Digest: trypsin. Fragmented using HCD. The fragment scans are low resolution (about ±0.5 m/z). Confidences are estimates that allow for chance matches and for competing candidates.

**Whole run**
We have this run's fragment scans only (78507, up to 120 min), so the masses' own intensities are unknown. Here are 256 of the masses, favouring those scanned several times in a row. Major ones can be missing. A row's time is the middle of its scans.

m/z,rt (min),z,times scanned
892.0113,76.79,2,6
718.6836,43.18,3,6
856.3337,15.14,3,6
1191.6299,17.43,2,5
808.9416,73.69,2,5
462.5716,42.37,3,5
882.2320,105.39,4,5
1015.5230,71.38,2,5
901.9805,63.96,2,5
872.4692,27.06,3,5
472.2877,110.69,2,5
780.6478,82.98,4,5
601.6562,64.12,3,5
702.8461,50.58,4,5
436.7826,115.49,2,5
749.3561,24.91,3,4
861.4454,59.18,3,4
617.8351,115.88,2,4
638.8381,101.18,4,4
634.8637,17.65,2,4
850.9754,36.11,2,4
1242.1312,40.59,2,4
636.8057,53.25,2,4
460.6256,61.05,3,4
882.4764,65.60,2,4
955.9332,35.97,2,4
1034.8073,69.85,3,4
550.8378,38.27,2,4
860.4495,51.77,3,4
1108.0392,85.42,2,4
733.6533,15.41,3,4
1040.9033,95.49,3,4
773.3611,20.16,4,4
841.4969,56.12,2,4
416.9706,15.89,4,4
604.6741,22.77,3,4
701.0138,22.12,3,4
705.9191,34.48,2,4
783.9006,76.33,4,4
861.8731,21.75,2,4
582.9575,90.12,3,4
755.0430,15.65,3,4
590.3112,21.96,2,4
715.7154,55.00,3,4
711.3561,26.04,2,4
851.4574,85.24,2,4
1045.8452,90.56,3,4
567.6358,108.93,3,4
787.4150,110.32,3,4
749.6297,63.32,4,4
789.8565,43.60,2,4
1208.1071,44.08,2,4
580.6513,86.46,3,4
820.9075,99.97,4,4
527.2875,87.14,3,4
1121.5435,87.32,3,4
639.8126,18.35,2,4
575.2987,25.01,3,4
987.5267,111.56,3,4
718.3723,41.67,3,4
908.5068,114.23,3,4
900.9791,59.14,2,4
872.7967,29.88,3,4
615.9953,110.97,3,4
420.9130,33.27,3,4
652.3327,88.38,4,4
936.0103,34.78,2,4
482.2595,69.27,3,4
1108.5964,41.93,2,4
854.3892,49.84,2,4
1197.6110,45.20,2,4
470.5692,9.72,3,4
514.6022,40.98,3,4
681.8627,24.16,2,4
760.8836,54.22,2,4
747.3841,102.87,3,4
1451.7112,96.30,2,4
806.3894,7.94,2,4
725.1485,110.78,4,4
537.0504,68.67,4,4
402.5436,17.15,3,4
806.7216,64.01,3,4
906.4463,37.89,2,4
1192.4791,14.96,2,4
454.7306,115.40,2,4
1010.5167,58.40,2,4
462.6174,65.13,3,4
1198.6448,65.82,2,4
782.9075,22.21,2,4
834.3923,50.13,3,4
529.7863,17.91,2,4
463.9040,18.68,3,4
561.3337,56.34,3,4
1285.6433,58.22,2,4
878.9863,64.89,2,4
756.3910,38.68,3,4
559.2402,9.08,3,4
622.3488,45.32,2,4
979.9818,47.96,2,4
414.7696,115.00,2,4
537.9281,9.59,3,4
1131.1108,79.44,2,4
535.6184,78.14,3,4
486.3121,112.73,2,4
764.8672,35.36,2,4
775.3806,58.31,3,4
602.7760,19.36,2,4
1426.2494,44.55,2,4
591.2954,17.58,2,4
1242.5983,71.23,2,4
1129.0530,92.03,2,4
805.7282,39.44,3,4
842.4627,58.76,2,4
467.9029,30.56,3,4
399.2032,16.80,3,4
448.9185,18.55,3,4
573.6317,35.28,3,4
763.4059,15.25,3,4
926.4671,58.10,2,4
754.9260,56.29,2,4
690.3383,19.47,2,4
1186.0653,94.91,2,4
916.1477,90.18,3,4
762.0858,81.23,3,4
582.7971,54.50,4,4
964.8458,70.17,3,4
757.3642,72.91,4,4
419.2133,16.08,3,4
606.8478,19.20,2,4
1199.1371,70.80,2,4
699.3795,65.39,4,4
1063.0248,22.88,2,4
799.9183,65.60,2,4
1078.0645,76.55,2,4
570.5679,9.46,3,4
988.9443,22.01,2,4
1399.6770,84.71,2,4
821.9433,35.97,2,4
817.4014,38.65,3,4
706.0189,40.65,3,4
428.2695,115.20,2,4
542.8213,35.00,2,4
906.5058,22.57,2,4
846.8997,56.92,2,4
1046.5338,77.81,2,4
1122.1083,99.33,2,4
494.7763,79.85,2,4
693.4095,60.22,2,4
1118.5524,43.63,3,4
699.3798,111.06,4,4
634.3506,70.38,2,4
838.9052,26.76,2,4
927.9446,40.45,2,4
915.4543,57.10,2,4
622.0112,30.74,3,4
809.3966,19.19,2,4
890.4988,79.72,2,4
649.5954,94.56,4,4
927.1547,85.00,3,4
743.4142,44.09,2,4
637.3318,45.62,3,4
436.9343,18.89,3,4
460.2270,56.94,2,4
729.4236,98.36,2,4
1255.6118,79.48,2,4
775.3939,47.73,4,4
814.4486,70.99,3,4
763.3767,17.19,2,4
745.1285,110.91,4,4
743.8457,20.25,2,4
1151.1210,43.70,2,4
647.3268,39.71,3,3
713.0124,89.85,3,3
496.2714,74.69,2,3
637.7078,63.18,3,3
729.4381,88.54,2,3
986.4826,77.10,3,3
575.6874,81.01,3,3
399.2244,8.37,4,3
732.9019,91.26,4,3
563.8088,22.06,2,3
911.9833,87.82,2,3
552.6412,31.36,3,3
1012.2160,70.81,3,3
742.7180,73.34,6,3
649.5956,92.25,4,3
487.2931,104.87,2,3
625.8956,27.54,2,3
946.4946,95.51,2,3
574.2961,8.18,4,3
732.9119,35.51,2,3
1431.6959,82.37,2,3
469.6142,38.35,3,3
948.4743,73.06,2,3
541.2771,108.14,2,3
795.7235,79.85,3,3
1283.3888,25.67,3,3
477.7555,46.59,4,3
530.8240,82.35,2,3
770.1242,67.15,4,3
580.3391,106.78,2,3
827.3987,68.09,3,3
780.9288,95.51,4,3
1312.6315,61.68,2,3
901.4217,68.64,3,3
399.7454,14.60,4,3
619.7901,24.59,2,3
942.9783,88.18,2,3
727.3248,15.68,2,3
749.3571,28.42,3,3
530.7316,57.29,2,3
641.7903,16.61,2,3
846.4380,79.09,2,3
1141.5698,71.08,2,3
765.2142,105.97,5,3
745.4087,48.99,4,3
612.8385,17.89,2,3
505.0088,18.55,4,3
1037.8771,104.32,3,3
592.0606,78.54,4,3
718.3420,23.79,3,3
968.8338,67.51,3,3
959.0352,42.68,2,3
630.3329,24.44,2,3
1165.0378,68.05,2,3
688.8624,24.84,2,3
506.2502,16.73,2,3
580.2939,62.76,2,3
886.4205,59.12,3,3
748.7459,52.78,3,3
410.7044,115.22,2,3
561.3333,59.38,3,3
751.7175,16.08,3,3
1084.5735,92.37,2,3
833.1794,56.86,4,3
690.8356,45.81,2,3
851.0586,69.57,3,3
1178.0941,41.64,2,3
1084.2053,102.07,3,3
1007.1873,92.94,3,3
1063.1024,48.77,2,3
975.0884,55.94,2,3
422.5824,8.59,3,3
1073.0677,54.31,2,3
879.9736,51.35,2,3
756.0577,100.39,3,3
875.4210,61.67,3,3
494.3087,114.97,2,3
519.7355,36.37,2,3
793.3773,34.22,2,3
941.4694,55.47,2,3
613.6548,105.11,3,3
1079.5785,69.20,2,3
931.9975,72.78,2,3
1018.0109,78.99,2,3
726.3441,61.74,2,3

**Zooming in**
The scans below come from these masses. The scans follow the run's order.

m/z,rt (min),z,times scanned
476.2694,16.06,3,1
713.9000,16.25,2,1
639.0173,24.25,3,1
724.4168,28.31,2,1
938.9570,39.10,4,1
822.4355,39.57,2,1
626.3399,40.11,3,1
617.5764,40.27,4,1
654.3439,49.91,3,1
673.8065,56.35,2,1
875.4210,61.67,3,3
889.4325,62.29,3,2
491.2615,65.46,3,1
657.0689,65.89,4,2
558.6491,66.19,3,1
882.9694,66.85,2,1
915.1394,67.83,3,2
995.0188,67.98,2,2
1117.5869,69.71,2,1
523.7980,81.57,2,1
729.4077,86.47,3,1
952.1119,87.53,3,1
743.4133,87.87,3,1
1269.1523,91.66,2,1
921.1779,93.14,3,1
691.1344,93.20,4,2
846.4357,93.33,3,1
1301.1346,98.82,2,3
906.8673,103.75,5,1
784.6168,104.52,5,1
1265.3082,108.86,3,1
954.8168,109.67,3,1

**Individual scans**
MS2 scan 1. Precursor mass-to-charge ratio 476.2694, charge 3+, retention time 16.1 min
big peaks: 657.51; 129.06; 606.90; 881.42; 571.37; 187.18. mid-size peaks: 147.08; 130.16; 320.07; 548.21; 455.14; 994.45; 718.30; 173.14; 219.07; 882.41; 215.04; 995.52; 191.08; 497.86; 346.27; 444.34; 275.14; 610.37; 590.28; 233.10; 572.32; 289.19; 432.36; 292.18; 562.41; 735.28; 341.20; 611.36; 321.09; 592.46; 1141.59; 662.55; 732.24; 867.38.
Peaks accounted for: 147.08 -> y1 +K; 275.14 -> y2 +K; 346.27 -> y3 +A; 590.28 -> y5 +ED; 718.30 -> y6 +K; 881.42 -> y7 +Y; 994.45 -> y8 +I; 497.86 -> y8^2; 1141.59 -> y9 +F; 571.37 -> y9^2; 606.90 -> y10^2 +A; 657.51 -> y11^2 +T; 215.04 -> b2 +IT; 129.06 -> y1-H2O; 432.36 -> y7-H2O^2; 562.41 -> y9-H2O^2; 187.18 -> a2; 882.41 -> y7 iso1; 995.52 -> y8 iso1
Likeliest peptide: ITAFIYKEDAKK
Match confidence: 99%

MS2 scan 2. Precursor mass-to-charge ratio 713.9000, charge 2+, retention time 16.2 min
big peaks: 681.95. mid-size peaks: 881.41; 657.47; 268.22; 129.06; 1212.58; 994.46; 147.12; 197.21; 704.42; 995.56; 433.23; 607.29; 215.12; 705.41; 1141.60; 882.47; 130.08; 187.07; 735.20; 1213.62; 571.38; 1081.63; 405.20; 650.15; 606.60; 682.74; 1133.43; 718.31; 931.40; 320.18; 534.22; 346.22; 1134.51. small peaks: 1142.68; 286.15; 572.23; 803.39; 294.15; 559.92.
The same neutral mass as scan 1, in a different charge state and at about the same time. The peaks in common include scan 1's y3, y6, y7, y8, y9, y9^2, y10^2 and y11^2.
Peaks accounted for: 147.12 -> y1 +K; 346.22 -> y3 +AK; 718.31 -> y6 +KED; 881.41 -> y7 +Y; 994.46 -> y8 +I; 1141.60 -> y9 +F; 571.38 -> y9^2; 1212.58 -> y10 +A; 607.29 -> y10^2; 657.47 -> y11^2 +T; 215.12 -> b2 +IT; 286.15 -> b3 +A; 433.23 -> b4 +F; 1081.63 -> b9; 129.06 -> y1-H2O; 197.21 -> b2-H2O; 268.22 -> b3-H2O; 187.07 -> a2; 405.20 -> a4; 882.47 -> y7 iso1; 995.56 -> y8 iso1; 1142.68 -> y9 iso1; 1213.62 -> y10 iso1
Likeliest peptide: ITAFIYKEDAKK
Match confidence: 99%

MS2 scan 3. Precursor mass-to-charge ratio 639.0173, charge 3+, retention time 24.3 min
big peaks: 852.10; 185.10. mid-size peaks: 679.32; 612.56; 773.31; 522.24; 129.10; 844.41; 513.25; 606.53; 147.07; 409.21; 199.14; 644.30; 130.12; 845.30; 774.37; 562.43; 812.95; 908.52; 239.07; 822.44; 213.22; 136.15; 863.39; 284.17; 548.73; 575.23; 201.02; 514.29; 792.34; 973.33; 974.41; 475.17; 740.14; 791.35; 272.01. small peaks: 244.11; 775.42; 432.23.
Peaks accounted for: 147.07 -> y1 +K; 475.17 -> y5; 679.32 -> y7 +GF; 792.34 -> y8 +I; 612.56 -> y13^2; 740.14 -> y15^2 +RV; 852.10 -> y17^2 +SH; 908.52 -> y18^2 +I; 213.22 -> b2 +VI; 562.43 -> b11^2; 129.10 -> y1-H2O; 575.23 -> b5-H2O; 185.10 -> a2; 409.21 -> a4
Likeliest peptide: VISHRVETGSGIGFGATVK
Match confidence: 90%

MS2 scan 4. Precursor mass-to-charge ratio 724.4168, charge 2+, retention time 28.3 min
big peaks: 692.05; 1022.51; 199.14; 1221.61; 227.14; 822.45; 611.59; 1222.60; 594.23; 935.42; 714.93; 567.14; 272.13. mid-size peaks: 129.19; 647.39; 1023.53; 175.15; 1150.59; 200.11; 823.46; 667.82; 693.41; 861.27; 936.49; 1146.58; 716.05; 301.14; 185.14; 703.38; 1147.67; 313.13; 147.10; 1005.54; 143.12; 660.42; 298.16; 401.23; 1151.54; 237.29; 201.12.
Peaks accounted for: 147.10 -> y1 +K; 594.23 -> y4 +YQR; 693.41 -> y5 +V; 822.45 -> y6 +E; 935.42 -> y7 +I; 1022.51 -> y8 +S; 1150.59 -> y9 +Q; 1221.61 -> y10 +A; 611.59 -> y10^2; 667.82 -> y11^2 +L; 227.14 -> b2 +IL; 298.16 -> b3 +A; 1005.54 -> y8-NH3; 199.14 -> a2; 823.46 -> y6 iso1; 936.49 -> y7 iso1; 1023.53 -> y8 iso1; 1151.54 -> y9 iso1; 1222.60 -> y10 iso1
Likeliest peptide: ILAQSIEVYQRK
Match confidence: 99%

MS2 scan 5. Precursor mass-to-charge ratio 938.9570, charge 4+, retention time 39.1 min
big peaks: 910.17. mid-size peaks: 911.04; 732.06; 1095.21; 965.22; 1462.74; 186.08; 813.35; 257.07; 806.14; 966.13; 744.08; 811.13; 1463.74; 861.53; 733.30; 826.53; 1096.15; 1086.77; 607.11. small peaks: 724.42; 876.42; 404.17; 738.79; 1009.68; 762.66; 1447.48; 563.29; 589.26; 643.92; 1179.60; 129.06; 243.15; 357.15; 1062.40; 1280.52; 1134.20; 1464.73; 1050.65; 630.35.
Peaks accounted for: 630.35 -> y5; 826.53 -> y7 +PV; 1050.65 -> y9 +SH; 1179.60 -> y10 +E; 1462.74 -> y13 +PSV; 732.06 -> y13^2; 811.13 -> y15^2 +SA; 910.17 -> y17^2 +PT; 1009.68 -> y19^2 +AQ; 1095.21 -> y21^2 +GN; 186.08 -> b2 +NA; 257.07 -> b3 +A; 404.17 -> b4 +F; 589.26 -> b6 +GQ; 1062.40 -> b12; 243.15 -> y2-NH3; 1447.48 -> b16-H2O; 861.53 -> y16^2 or b10; 965.22 -> y28^3 or y18-H2O^2; 1463.74 -> y13 iso1
Likeliest peptide: NAAFGQSGGANSDSNSVGNAQPTSAPSVESHPVLEKLK
Match confidence: 90%

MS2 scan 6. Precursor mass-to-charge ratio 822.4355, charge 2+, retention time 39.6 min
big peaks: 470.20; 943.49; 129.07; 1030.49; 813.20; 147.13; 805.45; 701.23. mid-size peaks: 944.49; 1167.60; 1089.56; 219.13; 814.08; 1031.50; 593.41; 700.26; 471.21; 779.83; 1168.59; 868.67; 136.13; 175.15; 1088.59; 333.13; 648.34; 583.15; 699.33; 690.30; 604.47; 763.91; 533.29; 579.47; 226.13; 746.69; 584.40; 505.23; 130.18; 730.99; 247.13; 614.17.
Peaks accounted for: 147.13 -> y1 +K; 333.13 -> y3 +SV; 533.29 -> y5 +SI; 648.34 -> y6 +D; 943.49 -> y9 +PVV; 1030.49 -> y10 +S; 1167.60 -> y11 +H; 699.33 -> y13^2 +Q(+0.98)T; 247.13 -> b2 +VF; 614.17 -> b5 +Q(+0.98)TH; 701.23 -> b6 +S; 129.07 -> y1-H2O; 690.30 -> y13-H2O^2; 763.91 -> y14-H2O^2; 219.13 -> a2; 813.20 -> precursor-H2O^2; 944.49 -> y9 iso1; 1031.50 -> y10 iso1; 1168.59 -> y11 iso1
Likeliest peptide: VFQ(+0.98)THSPVVDSISVK
Match confidence: 95%

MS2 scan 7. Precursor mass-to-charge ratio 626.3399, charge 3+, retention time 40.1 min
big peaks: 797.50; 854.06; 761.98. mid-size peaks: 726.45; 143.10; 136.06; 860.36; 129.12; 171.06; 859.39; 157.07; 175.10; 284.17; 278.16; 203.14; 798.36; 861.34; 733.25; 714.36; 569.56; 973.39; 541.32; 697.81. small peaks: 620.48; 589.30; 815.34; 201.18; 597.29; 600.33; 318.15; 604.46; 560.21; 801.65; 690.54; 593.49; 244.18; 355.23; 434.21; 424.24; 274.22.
Peaks accounted for: 597.29 -> y4; 761.98 -> y13^2; 854.06 -> y15^2 +LA; 171.06 -> b2 +GI; 284.17 -> b3 +L; 355.23 -> b4 +A; 129.12 -> y1-H2O; 593.49 -> b7-H2O; 143.10 -> a2; 726.45 -> y5 or y12^2; 797.50 -> y6 or y14^2; 620.48 -> precursor-H2O^3; 136.06 -> imm Y
Likeliest peptide: GILAAANRLEAAEMYRK
Match confidence: 90%

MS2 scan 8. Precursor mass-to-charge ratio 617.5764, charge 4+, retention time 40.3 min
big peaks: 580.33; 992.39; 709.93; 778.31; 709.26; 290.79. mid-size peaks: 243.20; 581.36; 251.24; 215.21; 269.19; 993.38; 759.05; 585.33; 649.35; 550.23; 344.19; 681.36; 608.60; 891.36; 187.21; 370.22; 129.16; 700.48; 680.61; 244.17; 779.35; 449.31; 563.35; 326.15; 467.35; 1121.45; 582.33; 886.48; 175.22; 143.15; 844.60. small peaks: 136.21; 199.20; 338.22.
Peaks accounted for: 269.19 -> y2 +HI; 370.22 -> y3 +T; 580.33 -> y5 +PL; 290.79 -> y5^2; 251.24 -> b2 +LH; 338.22 -> b3 +S; 709.26 -> b14^2; 759.05 -> b15^2 +V; 844.60 -> b17^2 +NG; 563.35 -> b17^3 or y5-NH3; 700.48 -> b14-H2O^2 or b21^3; 136.21 -> imm Y; 581.36 -> y5 iso1
Likeliest peptide: LHSLPQHYQGAGAGVNGTVPLTHI
Match confidence: 99%

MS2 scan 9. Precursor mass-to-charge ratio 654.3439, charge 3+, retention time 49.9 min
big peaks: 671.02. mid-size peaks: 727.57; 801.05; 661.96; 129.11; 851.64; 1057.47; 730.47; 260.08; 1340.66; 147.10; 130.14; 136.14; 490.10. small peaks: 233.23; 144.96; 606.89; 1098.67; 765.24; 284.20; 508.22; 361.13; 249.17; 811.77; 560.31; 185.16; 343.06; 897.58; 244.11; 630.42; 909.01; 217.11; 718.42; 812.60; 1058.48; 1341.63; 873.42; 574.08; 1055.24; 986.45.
Peaks accounted for: 147.10 -> y1 +K; 284.20 -> y2 +H; 1340.66 -> y11; 671.02 -> y11^2; 727.57 -> y12^2 +I; 801.05 -> y13^2 +F; 851.64 -> y14^2 +T; 909.01 -> y15^2 +D; 144.96 -> b2 +SG; 260.08 -> b3 +D; 361.13 -> b4 +T; 508.22 -> b5 +F; 129.11 -> y1-H2O; 661.96 -> y11-H2O^2; 343.06 -> b4-H2O; 490.10 -> b5-H2O; 136.14 -> imm Y; 1341.63 -> y11 iso1
Likeliest peptide: SGDTFIPLYDRVEIAHK
Match confidence: 99%

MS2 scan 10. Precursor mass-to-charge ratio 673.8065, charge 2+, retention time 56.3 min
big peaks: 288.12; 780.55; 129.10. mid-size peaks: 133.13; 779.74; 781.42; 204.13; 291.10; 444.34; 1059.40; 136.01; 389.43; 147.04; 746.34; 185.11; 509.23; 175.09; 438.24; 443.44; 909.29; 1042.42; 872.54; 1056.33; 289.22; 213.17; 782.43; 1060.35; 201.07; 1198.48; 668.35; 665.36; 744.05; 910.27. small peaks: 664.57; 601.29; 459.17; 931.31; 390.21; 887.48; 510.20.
Peaks accounted for: 204.13 -> y2 +GK; 291.10 -> y3 +S; 438.24 -> y4 +F; 601.29 -> y5 +Y; 931.31 -> y8 +SNE; 1059.40 -> y9 +Q; 175.09 -> b1 +(+43.01)-M; 288.12 -> b2 +L; 746.34 -> b6; 909.29 -> b7 +Y; 1056.33 -> b8 +F; 129.10 -> y1-H2O; 1042.42 -> y9-NH3; 147.04 -> y1 or a1; 664.57 -> precursor-H2O^2; 136.01 -> imm Y; 910.27 -> b7 iso1; 1060.35 -> y9 iso1
Likeliest peptide: (+43.01)-MLQSNEYFSGK
Match confidence: 85%

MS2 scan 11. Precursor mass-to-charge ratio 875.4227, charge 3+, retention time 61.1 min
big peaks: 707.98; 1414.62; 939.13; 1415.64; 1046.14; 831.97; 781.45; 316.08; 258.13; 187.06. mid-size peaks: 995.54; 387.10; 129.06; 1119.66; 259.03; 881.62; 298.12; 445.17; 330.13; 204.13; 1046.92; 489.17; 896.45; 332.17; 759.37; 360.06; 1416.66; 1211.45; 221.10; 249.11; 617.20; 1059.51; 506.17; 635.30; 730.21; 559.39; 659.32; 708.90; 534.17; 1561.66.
Peaks accounted for: 204.13 -> y2 +GK; 332.17 -> y3 +K; 445.17 -> y4 +L; 559.39 -> y5 +N; 759.37 -> y7 +AE; 896.45 -> y8 +H; 1059.51 -> y9 +Y; 659.32 -> y11^2 +EE; 1414.62 -> y12 +P; 707.98 -> y12^2; 1561.66 -> y13 +F; 781.45 -> y13^2; 831.97 -> y14^2 +T; 881.62 -> y15^2 +V; 939.13 -> y16^2 +D; 995.54 -> y17^2 +I; 1046.14 -> y18^2 +T; 1119.66 -> y19^2 +F; 129.06 -> b2 +AG; 258.13 -> b3 +E; 387.10 -> b4 +E; 534.17 -> b5 +F; 635.30 -> b6 +T; 1211.45 -> b21^2; 187.06 -> y2-NH3; 617.20 -> b6-H2O; 730.21 -> b7-H2O; 506.17 -> a5; 1415.64 -> y12 iso1
Likeliest peptide: AGEEFTIDVTFPEEYHAENLKGK
Match confidence: 99%

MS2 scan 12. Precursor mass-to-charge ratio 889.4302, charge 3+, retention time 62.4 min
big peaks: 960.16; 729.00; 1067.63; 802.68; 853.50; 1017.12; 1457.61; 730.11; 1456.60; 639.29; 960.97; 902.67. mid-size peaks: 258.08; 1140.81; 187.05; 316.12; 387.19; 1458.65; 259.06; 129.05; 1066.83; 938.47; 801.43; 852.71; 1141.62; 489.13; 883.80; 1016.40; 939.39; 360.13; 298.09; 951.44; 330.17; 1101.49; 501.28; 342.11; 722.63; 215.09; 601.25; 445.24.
Against scan 11, this peptide measures about 42.02 Da heavier. Shared peaks include that scan's b2, b3 and b4. Shifted by that mass: scan 11's y5 to 601.25, y7 to 801.43, y8 to 938.47, y9 to 1101.49, y12 to 1456.60.
Peaks accounted for: 601.25 -> y5; 801.43 -> y7 +AE; 938.47 -> y8 +H; 1101.49 -> y9 +Y; 1456.60 -> y12 +PEE; 729.00 -> y12^2; 802.68 -> y13^2 +F; 852.71 -> y14^2 +T; 902.67 -> y15^2 +V; 960.16 -> y16^2 +D; 1016.40 -> y17^2 +I; 1066.83 -> y18^2 +T; 1140.81 -> y19^2 +F; 129.05 -> b2 +AG; 258.08 -> b3 +E; 387.19 -> b4 +E; 187.05 -> y2-NH3; 951.44 -> y16-NH3^2 or y16-H2O^2; 883.80 -> precursor-H2O^3; 1457.61 -> y12 iso1
Likeliest peptide: AGEEFTIDVTFPEEYHAENLK(+42.01)GK
Match confidence: 80%

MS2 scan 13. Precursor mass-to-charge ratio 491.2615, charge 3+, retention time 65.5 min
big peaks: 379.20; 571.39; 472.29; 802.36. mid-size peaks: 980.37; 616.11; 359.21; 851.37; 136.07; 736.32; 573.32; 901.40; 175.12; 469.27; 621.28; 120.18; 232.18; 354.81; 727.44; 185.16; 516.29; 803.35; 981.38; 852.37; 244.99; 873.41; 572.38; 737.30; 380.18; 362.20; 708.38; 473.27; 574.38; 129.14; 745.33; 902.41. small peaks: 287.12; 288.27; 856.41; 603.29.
Peaks accounted for: 175.12 -> y1 +R; 232.18 -> y2 +G; 379.20 -> y3 +F; 621.28 -> y5 +EI; 736.32 -> y6 +D; 516.29 -> b4; 573.32 -> b5 +G; 851.37 -> b7 +YD; 980.37 -> b8 +E; 362.20 -> y3-NH3; 603.29 -> y5-H2O; 287.12 -> b2-NH3 or b5^2; 136.07 -> imm Y; 380.18 -> y3 iso1; 574.38 -> b5 iso1; 737.30 -> y6 iso1; 852.37 -> b7 iso1; 981.38 -> b8 iso1
Likeliest peptide: FRIVGYDEIFGR
Match confidence: 99%

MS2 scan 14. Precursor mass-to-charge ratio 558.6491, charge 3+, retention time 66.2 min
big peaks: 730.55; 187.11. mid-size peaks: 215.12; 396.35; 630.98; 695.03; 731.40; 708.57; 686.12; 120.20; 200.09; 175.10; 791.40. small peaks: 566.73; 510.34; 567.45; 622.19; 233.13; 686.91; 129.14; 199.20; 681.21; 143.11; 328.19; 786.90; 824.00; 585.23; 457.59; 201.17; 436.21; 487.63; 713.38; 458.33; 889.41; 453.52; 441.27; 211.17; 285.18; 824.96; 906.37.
Peaks accounted for: nothing assigned
Likeliest peptide: unknown

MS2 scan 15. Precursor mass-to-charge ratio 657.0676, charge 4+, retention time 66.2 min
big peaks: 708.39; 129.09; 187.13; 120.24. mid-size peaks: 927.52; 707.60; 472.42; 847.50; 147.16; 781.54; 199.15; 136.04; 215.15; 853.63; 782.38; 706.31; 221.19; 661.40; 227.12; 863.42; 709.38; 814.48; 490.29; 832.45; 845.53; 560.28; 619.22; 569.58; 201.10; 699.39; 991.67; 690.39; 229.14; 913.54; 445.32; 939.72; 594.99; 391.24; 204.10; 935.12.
Relative to scan 11, the neutral mass is about 1.00 Da heavier. Recurring here: scan 11's b2, y2, y4, y12^2 and y14^2.
Peaks accounted for: 147.16 -> y1 +K; 204.10 -> y2 +G; 445.32 -> y4 +LK; 560.28 -> y5 +N(+0.98); 708.39 -> y12^2; 832.45 -> y14^2 +TF; 939.72 -> y16^2 +DV; 129.09 -> b2 +AG; 863.42 -> b8; 187.13 -> y2-NH3; 699.39 -> y12-H2O^2; 845.53 -> b8-H2O; 120.24 -> imm F; 136.04 -> imm Y
Likeliest peptide: AGEEFTIDVTFPEEYHAEN(+0.98)LKGK
Match confidence: 90%

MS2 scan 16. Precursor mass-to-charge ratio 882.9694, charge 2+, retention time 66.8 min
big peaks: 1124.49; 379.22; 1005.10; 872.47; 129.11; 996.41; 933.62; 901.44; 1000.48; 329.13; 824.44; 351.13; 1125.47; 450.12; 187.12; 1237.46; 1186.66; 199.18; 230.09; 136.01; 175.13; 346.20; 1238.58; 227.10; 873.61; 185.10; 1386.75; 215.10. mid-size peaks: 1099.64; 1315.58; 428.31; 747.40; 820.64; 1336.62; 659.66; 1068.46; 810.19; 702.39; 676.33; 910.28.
Peaks accounted for: 175.13 -> y1 +R; 346.20 -> y3 +GN; 702.39 -> y6 +IKD; 901.44 -> y8 +AQ; 1000.48 -> y9 +V; 1099.64 -> y10 +V; 1186.66 -> y11 +S; 1315.58 -> y12 +E; 1386.75 -> y13 +A; 379.22 -> b4; 450.12 -> b5 +A; 747.40 -> b8-H2O
Likeliest peptide: (-17.03)-QPAVAESVVAQIKDGNR
Match confidence: 99%

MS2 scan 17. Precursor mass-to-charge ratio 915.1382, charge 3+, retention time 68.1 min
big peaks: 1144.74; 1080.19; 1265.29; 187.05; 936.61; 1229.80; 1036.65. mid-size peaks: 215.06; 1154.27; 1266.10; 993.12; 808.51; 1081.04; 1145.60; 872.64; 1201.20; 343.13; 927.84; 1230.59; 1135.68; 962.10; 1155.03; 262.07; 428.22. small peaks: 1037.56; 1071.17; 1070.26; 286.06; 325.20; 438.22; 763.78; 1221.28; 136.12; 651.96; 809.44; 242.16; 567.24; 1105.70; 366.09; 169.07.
Peaks accounted for: 262.07 -> y2 +SR; 651.96 -> y11^2; 808.51 -> y14^2 +GQQ; 872.64 -> y15^2 +Q; 936.61 -> y16^2 +Q; 993.12 -> y17^2 +I; 1036.65 -> y18^2 +S; 1080.19 -> y19^2 +S; 1144.74 -> y20^2 +E; 1201.20 -> y21^2 +L; 1229.80 -> y22^2 +G; 1265.29 -> y23^2 +A; 215.06 -> b2 +TL; 286.06 -> b3 +A; 343.13 -> b4 +G; 1071.17 -> y19-H2O^2; 1135.68 -> y20-H2O^2; 325.20 -> b4-H2O; 438.22 -> b5-H2O; 567.24 -> b6-H2O; 187.05 -> a2; 428.22 -> a5
Likeliest peptide: TLAGLESSIQQGQQQLSELRANESR
Match confidence: 45%
Other possibilities: TIAGLESSIQQGQQQLSELRANESR (confidence 45%)

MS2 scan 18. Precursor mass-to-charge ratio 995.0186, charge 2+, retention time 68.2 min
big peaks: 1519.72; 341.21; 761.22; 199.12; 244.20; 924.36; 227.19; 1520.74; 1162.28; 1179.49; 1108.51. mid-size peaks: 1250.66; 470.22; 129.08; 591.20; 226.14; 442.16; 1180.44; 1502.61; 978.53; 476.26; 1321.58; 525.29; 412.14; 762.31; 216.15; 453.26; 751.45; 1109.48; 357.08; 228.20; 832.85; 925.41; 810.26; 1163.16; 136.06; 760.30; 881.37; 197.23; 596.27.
Peaks accounted for: 476.26 -> y5; 591.20 -> y6 +D; 761.22 -> y8 +GL; 924.36 -> y9 +Y; 1108.51 -> y11 +LA; 1179.49 -> y12 +A; 1250.66 -> y13 +A; 1321.58 -> y14 +A; 1519.72 -> y16 +PT; 760.30 -> y16^2; 227.19 -> b2 +II; 341.21 -> b3 +N; 470.22 -> b4 +E; 810.26 -> b8; 881.37 -> b9 +A; 1502.61 -> y16-NH3; 751.45 -> y16-H2O^2; 453.26 -> b4-NH3; 199.12 -> a2; 442.16 -> a4; 136.06 -> imm Y; 762.31 -> y8 iso1; 925.41 -> y9 iso1; 1109.48 -> y11 iso1; 1180.44 -> y12 iso1; 1520.74 -> y16 iso1
Likeliest peptide: IINEPTAAALAYGLDKGTGN
Match confidence: 99%

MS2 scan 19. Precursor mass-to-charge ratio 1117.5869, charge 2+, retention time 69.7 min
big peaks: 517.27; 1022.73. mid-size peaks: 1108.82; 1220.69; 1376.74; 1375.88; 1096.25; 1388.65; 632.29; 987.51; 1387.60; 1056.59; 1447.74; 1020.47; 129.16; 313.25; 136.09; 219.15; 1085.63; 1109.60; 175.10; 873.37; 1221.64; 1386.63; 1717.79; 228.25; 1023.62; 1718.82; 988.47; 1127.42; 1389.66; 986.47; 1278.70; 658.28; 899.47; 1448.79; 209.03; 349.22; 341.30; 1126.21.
Peaks accounted for: 349.22 -> y3 +TTK; 517.27 -> y5 +PA; 632.29 -> y6 +D; 1020.47 -> y9 +FLK; 1220.69 -> y11 +SL; 1447.74 -> y13 +NL; 1717.79 -> b16; 658.28 -> y12-H2O^2; 986.47 -> a10; 873.37 -> y8 or a9; 1108.82 -> precursor-H2O^2; 1221.64 -> y11 iso1; 1448.79 -> y13 iso1
Likeliest peptide: NSQGESALNLSLFLKDPATTK
Match confidence: 90%

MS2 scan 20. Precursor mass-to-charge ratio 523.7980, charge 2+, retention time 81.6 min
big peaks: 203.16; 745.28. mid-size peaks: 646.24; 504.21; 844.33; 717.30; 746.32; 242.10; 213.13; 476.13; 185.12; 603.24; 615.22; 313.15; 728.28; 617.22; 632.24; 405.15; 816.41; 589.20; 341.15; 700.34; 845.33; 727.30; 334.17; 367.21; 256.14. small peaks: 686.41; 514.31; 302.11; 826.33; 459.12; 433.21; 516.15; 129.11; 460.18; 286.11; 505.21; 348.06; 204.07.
Peaks accounted for: 203.16 -> y2 +IA; 302.11 -> y3 +V; 242.10 -> b2 +LQ; 313.15 -> b3 +A; 460.18 -> b4 +F; 589.20 -> b5 +E; 646.24 -> b6 +G; 745.28 -> b7 +V; 844.33 -> b8 +V; 185.12 -> y2-H2O; 727.30 -> b7-H2O; 728.28 -> b7-NH3; 826.33 -> b8-H2O; 816.41 -> a8; 746.32 -> b7 iso1; 845.33 -> b8 iso1
Likeliest peptide: LQAFEGVVIA
Match confidence: 99%

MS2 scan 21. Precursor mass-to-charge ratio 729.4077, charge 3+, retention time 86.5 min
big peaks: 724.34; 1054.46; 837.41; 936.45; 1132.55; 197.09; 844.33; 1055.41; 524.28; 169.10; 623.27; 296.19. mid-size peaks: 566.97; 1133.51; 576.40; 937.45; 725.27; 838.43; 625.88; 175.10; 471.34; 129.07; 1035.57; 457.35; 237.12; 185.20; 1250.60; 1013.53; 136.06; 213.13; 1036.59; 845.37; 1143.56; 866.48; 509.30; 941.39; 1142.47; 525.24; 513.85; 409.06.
Peaks accounted for: 175.10 -> y1 +R; 524.28 -> y4 +YAD; 623.27 -> y5 +V; 724.34 -> y6 +T; 837.41 -> y7 +I; 936.45 -> y8 +V; 1035.57 -> y9 +V; 1132.55 -> y10 +P; 566.97 -> y10^2; 844.33 -> b8; 941.39 -> b9 +P; 471.34 -> b9^2; 1054.46 -> b10 +I; 576.40 -> b11^2 +P; 1250.60 -> b12 +V; 625.88 -> b12^2; 136.06 -> imm Y; 525.24 -> y4 iso1; 725.27 -> y6 iso1; 838.43 -> y7 iso1; 845.37 -> b8 iso1; 937.45 -> y8 iso1; 1036.59 -> y9 iso1; 1055.41 -> b10 iso1; 1133.51 -> y10 iso1
Likeliest peptide: TDSIEKGLPIPVVITVYADR
Match confidence: 99%

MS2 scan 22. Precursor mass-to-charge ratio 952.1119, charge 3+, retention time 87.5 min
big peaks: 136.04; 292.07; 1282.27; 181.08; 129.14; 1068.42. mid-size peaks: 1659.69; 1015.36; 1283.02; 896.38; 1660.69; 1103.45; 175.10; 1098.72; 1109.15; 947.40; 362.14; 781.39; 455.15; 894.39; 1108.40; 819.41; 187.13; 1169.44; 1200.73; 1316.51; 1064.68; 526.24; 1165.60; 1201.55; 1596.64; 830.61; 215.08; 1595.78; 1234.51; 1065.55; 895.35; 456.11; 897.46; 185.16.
Peaks accounted for: 175.10 -> y1 +R; 781.39 -> y6; 896.38 -> y7 +D; 1068.42 -> y9 +GN(+0.98); 1169.44 -> y10 +T; 1316.51 -> y11 +F; 1659.69 -> y14 +PMD; 830.61 -> y14^2; 1015.36 -> y17^2 +LEK; 1108.40 -> y19^2 +SV; 1200.73 -> y21^2 +AL; 1282.27 -> y22^2 +Y; 292.07 -> b2 +YQ; 455.15 -> b3 +Y; 526.24 -> b4 +A; 894.39 -> y15^2 or b15^2; 136.04 -> imm Y; 897.46 -> y7 iso1; 1660.69 -> y14 iso1
Likeliest peptide: YQYALSVLEKPMDFTGN(+0.98)DTYNLDR
Match confidence: 90%

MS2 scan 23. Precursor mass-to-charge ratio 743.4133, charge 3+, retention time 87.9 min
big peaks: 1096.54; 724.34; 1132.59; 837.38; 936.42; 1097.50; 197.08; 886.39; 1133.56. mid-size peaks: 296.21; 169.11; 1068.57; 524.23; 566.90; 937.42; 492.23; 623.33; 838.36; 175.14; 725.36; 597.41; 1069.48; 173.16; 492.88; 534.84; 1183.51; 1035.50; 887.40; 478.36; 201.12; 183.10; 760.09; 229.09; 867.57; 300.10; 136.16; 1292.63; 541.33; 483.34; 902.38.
Peaks accounted for: 175.14 -> y1 +R; 524.23 -> y4 +YAD; 724.34 -> y6 +TV; 837.38 -> y7 +I; 936.42 -> y8 +V; 1035.50 -> y9 +V; 1132.59 -> y10 +P; 566.90 -> y10^2; 886.39 -> b8; 492.23 -> b9^2 +P; 1096.54 -> b10 +I; 597.41 -> b11^2 +P; 1292.63 -> b12 +V; 483.34 -> b9-H2O^2; 623.33 -> y5 or y11^2; 136.16 -> imm Y; 725.36 -> y6 iso1; 838.36 -> y7 iso1; 887.40 -> b8 iso1; 937.42 -> y8 iso1; 1097.50 -> b10 iso1; 1133.56 -> y10 iso1
Likeliest peptide: TDSIEK(+42.01)GLPIPVVITVYADR
Match confidence: 30%
Other possibilities: (+42.01)-TDSIEKGLPIPVVITVYADR (confidence 20%)

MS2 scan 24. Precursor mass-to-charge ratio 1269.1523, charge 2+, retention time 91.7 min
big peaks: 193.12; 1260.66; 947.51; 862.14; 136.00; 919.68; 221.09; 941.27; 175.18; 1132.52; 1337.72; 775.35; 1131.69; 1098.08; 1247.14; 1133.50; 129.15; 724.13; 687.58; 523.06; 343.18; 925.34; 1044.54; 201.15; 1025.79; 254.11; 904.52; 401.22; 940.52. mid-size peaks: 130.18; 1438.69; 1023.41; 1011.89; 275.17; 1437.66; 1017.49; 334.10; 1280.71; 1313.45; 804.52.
Peaks accounted for: 175.18 -> y1 +R; 401.22 -> y3 +LI; 775.35 -> y6 +NFL; 947.51 -> y8 +GD; 1437.66 -> y13; 804.52 -> y15^2 +GL; 862.14 -> y16^2 +D; 919.68 -> y17^2 +N(+0.98); 1098.08 -> y20^2 +EDL; 343.18 -> b4; 254.11 -> b3-H2O; 1438.69 -> y13 iso1
Likeliest peptide: GTIAEDLN(+0.98)DGLTGGFKGDNFLLIR
Match confidence: 35%

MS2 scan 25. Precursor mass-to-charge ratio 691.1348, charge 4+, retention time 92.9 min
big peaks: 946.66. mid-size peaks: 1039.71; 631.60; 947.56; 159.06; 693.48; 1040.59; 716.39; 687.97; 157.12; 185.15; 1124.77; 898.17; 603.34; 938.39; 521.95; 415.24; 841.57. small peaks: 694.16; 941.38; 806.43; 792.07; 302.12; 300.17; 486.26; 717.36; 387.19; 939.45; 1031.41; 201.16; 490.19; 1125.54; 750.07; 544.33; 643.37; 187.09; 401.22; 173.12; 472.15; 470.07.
Peaks accounted for: 544.33 -> y5; 643.37 -> y6 +V; 806.43 -> y7 +Y; 521.95 -> y9^2 +VH; 792.07 -> y14^2; 841.57 -> y15^2 +V; 898.17 -> y16^2 +L; 946.66 -> y17^2 +P; 631.60 -> y17^3; 1039.71 -> y18^2 +W; 693.48 -> y18^3; 1124.77 -> y20^2 +GI; 185.15 -> b2 +LA; 300.17 -> b3 +D; 415.24 -> b4 +D; 387.19 -> a4; 486.26 -> a5; 157.12 -> a2 or y1-H2O; 159.06 -> imm W
Likeliest peptide: LADDVGIWPLVVIRGDVHYVQIGAR
Match confidence: 99%

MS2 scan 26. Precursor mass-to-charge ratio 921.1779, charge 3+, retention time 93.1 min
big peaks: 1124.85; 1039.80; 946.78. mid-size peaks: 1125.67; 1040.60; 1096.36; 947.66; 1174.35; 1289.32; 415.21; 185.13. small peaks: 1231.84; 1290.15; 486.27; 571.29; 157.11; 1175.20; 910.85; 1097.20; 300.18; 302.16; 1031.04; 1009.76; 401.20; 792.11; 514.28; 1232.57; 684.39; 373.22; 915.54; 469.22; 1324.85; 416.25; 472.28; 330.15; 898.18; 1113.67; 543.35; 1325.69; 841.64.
Same neutral mass as scan 25, in a different charge state and at about the same time. Shared peaks include scan 25's b3, b4, y14^2, y15^2, y16^2, y17^2, y18^2 and y20^2.
Peaks accounted for: 472.28 -> y8^2; 792.11 -> y14^2; 841.64 -> y15^2 +V; 898.18 -> y16^2 +L; 946.78 -> y17^2 +P; 1039.80 -> y18^2 +W; 1096.36 -> y19^2 +I; 1124.85 -> y20^2 +G; 1174.35 -> y21^2 +V; 1231.84 -> y22^2 +D; 1289.32 -> y23^2 +D; 1324.85 -> y24^2 +A; 185.13 -> b2 +LA; 300.18 -> b3 +D; 415.21 -> b4 +D; 514.28 -> b5 +V; 571.29 -> b6 +G; 684.39 -> b7 +I; 486.27 -> a5; 543.35 -> a6
Likeliest peptide: LADDVGIWPLVVIRGDVHYVQIGAR
Match confidence: 99%

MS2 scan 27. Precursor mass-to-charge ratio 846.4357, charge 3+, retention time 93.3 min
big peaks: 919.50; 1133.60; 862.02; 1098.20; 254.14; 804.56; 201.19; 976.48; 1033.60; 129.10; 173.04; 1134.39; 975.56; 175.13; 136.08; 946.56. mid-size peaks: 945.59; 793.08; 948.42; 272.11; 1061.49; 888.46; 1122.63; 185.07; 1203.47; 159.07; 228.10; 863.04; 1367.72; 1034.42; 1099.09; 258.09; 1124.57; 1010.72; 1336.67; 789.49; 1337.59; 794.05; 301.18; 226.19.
Peaks accounted for: 175.13 -> y1 +R; 201.19 -> y3^2 +LI; 258.09 -> y4^2 +L; 1336.67 -> y12; 804.56 -> y15^2 +GLT; 862.02 -> y16^2 +D; 919.50 -> y17^2 +N(+0.98); 976.48 -> y18^2 +L; 1033.60 -> y19^2 +D; 1098.20 -> y20^2 +E; 1133.60 -> y21^2 +A; 159.07 -> b2 +GT; 272.11 -> b3 +I; 1124.57 -> y21-H2O^2; 254.14 -> b3-H2O; 1337.59 -> y12 iso1
Likeliest peptide: GTIAEDLN(+0.98)DGLTGGFKGDNFLLIR
Match confidence: 65%
Other possibilities: GTIAEDLNDGLTGGFKGDN(+0.98)FLLIR (confidence 25%)

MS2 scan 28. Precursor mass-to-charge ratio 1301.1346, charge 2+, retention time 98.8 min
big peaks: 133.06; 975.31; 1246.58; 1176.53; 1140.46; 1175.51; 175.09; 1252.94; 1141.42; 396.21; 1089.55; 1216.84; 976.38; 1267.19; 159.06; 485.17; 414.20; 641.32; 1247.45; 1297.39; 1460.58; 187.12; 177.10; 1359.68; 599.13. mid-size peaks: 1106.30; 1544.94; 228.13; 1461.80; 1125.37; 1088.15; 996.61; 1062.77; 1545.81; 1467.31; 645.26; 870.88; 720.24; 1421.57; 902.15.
Peaks accounted for: 175.09 -> y1 +R; 485.17 -> y3 +YF; 599.13 -> y4 +N; 975.31 -> y7 +TFQ; 1175.51 -> y9 +SI; 1246.58 -> y10 +A; 1359.68 -> y11 +L; 1460.58 -> y12 +T; 187.12 -> b2 +EG; 159.06 -> a2; 976.38 -> y7 iso1; 1247.45 -> y10 iso1
Likeliest peptide: EGVEIQNENQTLASITFQNYFR
Match confidence: 85%

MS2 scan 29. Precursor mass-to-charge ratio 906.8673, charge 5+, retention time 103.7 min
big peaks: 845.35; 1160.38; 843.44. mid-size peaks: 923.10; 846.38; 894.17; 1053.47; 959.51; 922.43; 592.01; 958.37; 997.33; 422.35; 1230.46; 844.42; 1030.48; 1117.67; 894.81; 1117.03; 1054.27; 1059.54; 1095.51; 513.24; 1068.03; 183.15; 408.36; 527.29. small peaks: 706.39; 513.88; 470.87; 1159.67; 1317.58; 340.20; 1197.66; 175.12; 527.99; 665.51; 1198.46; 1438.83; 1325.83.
Peaks accounted for: 175.12 -> y1 +R; 845.35 -> y8; 958.37 -> y9 +L; 1095.51 -> y10 +H; 1068.03 -> y28^3; 1117.03 -> y29^3 +F; 1160.38 -> y30^3 +E; 1197.66 -> y31^3 +I; 706.39 -> b6; 843.44 -> b7 +H; 422.35 -> b7^2; 470.87 -> b8^2 +P; 1053.47 -> b9 +I; 527.29 -> b9^2; 592.01 -> b10^2 +E; 665.51 -> b11^2 +F; 1325.83 -> b22^2; 1438.83 -> b24^2 +PE; 959.51 -> b24^3; 997.33 -> b25^3 +L; 1030.48 -> b26^3 +V; 1059.54 -> b27^3 +S; 922.43 -> b8-H2O; 844.42 -> b7 iso1; 846.38 -> y8 iso1
Likeliest peptide: IRFTTSHPIEFTDDIIEVYRDTPELVSFLHLPVQSGSDR
Match confidence: 90%

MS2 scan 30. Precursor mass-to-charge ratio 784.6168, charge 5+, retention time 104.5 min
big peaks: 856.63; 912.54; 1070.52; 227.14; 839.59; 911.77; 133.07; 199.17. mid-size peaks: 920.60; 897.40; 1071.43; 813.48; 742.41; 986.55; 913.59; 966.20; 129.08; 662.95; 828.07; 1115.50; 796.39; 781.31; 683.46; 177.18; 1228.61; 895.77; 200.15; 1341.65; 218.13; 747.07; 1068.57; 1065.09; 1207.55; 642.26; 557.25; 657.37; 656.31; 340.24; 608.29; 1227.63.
Peaks accounted for: 218.13 -> y2 +AK; 747.07 -> y7; 1070.52 -> y10 +PLI; 1207.55 -> y11 +H; 828.07 -> y15^2; 856.63 -> y16^2 +G; 920.60 -> y17^2 +Q; 1065.09 -> y20^2 +GTM; 683.46 -> b7; 796.39 -> b8 +L; 897.40 -> b9 +T; 839.59 -> b16^2; 895.77 -> b17^2 +L; 129.08 -> y1-H2O; 966.20 -> b19-H2O^2; 781.31 -> precursor-H2O^5; 1071.43 -> y10 iso1
Likeliest peptide: GEAKSPLLTPEKAIELLGTMQGGYNIHPLIDALDDAK
Match confidence: 90%

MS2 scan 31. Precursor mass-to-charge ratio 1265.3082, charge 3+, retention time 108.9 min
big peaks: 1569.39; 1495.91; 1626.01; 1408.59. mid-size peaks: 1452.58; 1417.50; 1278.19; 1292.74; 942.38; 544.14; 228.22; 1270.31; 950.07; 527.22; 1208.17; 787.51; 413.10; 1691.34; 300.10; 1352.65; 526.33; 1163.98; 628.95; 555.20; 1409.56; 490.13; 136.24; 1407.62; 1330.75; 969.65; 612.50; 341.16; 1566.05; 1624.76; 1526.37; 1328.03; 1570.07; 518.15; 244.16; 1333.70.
Peaks accounted for: 244.16 -> y2 +PK; 942.38 -> y17^2; 1163.98 -> y21^2; 1408.59 -> y25^2; 1452.58 -> y26^2 +S; 1495.91 -> y27^2 +S; 1569.39 -> y28^2 +F; 1626.01 -> y29^2 +I; 1691.34 -> y30^2 +M; 228.22 -> b2 +IN; 413.10 -> b4 +NA; 544.14 -> b5 +M; 1328.03 -> b24^2; 1352.65 -> y12-NH3; 527.22 -> b5-NH3; 628.95 -> y17^3 or y6; 136.24 -> imm Y
Likeliest peptide: INNAMIFSSYVVEQQEGLNAESQTLREILNSAPK
Match confidence: 90%

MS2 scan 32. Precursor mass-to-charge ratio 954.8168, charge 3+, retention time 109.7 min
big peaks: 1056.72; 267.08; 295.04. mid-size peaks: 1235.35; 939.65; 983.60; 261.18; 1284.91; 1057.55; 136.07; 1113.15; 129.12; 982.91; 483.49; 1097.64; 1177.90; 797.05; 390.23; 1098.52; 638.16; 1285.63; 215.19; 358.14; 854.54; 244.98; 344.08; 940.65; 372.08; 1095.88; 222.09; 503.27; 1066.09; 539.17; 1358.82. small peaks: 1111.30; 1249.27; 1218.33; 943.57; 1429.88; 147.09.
Peaks accounted for: nothing assigned
Likeliest peptide: no reliable match

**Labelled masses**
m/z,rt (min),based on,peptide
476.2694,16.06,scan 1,ITAFIYKEDAKK
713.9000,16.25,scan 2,ITAFIYKEDAKK
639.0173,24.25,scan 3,VISHRVETGSGIGFGATVK
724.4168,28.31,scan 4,ILAQSIEVYQRK
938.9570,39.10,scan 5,NAAFGQSGGANSDSNSVGNAQPTSAPSVESHPVLEKLK
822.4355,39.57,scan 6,VFQ(+0.98)THSPVVDSISVK
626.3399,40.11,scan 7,GILAAANRLEAAEMYRK
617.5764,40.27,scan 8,LHSLPQHYQGAGAGVNGTVPLTHI
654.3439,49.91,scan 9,SGDTFIPLYDRVEIAHK
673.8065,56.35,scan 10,(+43.01)-MLQSNEYFSGK
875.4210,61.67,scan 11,AGEEFTIDVTFPEEYHAENLKGK
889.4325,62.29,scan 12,AGEEFTIDVTFPEEYHAENLK(+42.01)GK (uncertain)
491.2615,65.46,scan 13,FRIVGYDEIFGR
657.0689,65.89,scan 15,AGEEFTIDVTFPEEYHAEN(+0.98)LKGK
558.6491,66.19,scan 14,unassigned
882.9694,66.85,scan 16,(-17.03)-QPAVAESVVAQIKDGNR
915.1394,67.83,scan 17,TLAGLESSIQQGQQQLSELRANESR (I or L uncertain)
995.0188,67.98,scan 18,IINEPTAAALAYGLDKGTGN
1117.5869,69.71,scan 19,NSQGESALNLSLFLKDPATTK
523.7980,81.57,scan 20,LQAFEGVVIA
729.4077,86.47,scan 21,TDSIEKGLPIPVVITVYADR
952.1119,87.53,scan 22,YQYALSVLEKPMDFTGN(+0.98)DTYNLDR
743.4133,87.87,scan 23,TDSIEK(+42.01)GLPIPVVITVYADR (only a guess)
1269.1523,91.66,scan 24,GTIAEDLN(+0.98)DGLTGGFKGDNFLLIR (only a guess)
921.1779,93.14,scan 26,LADDVGIWPLVVIRGDVHYVQIGAR
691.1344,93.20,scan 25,LADDVGIWPLVVIRGDVHYVQIGAR
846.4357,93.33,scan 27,GTIAEDLN(+0.98)DGLTGGFKGDNFLLIR (site uncertain)
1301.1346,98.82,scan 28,EGVEIQNENQTLASITFQNYFR
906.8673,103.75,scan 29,IRFTTSHPIEFTDDIIEVYRDTPELVSFLHLPVQSGSDR
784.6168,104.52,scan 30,GEAKSPLLTPEKAIELLGTMQGGYNIHPLIDALDDAK
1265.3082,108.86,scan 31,INNAMIFSSYVVEQQEGLNAESQTLREILNSAPK
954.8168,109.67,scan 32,unassigned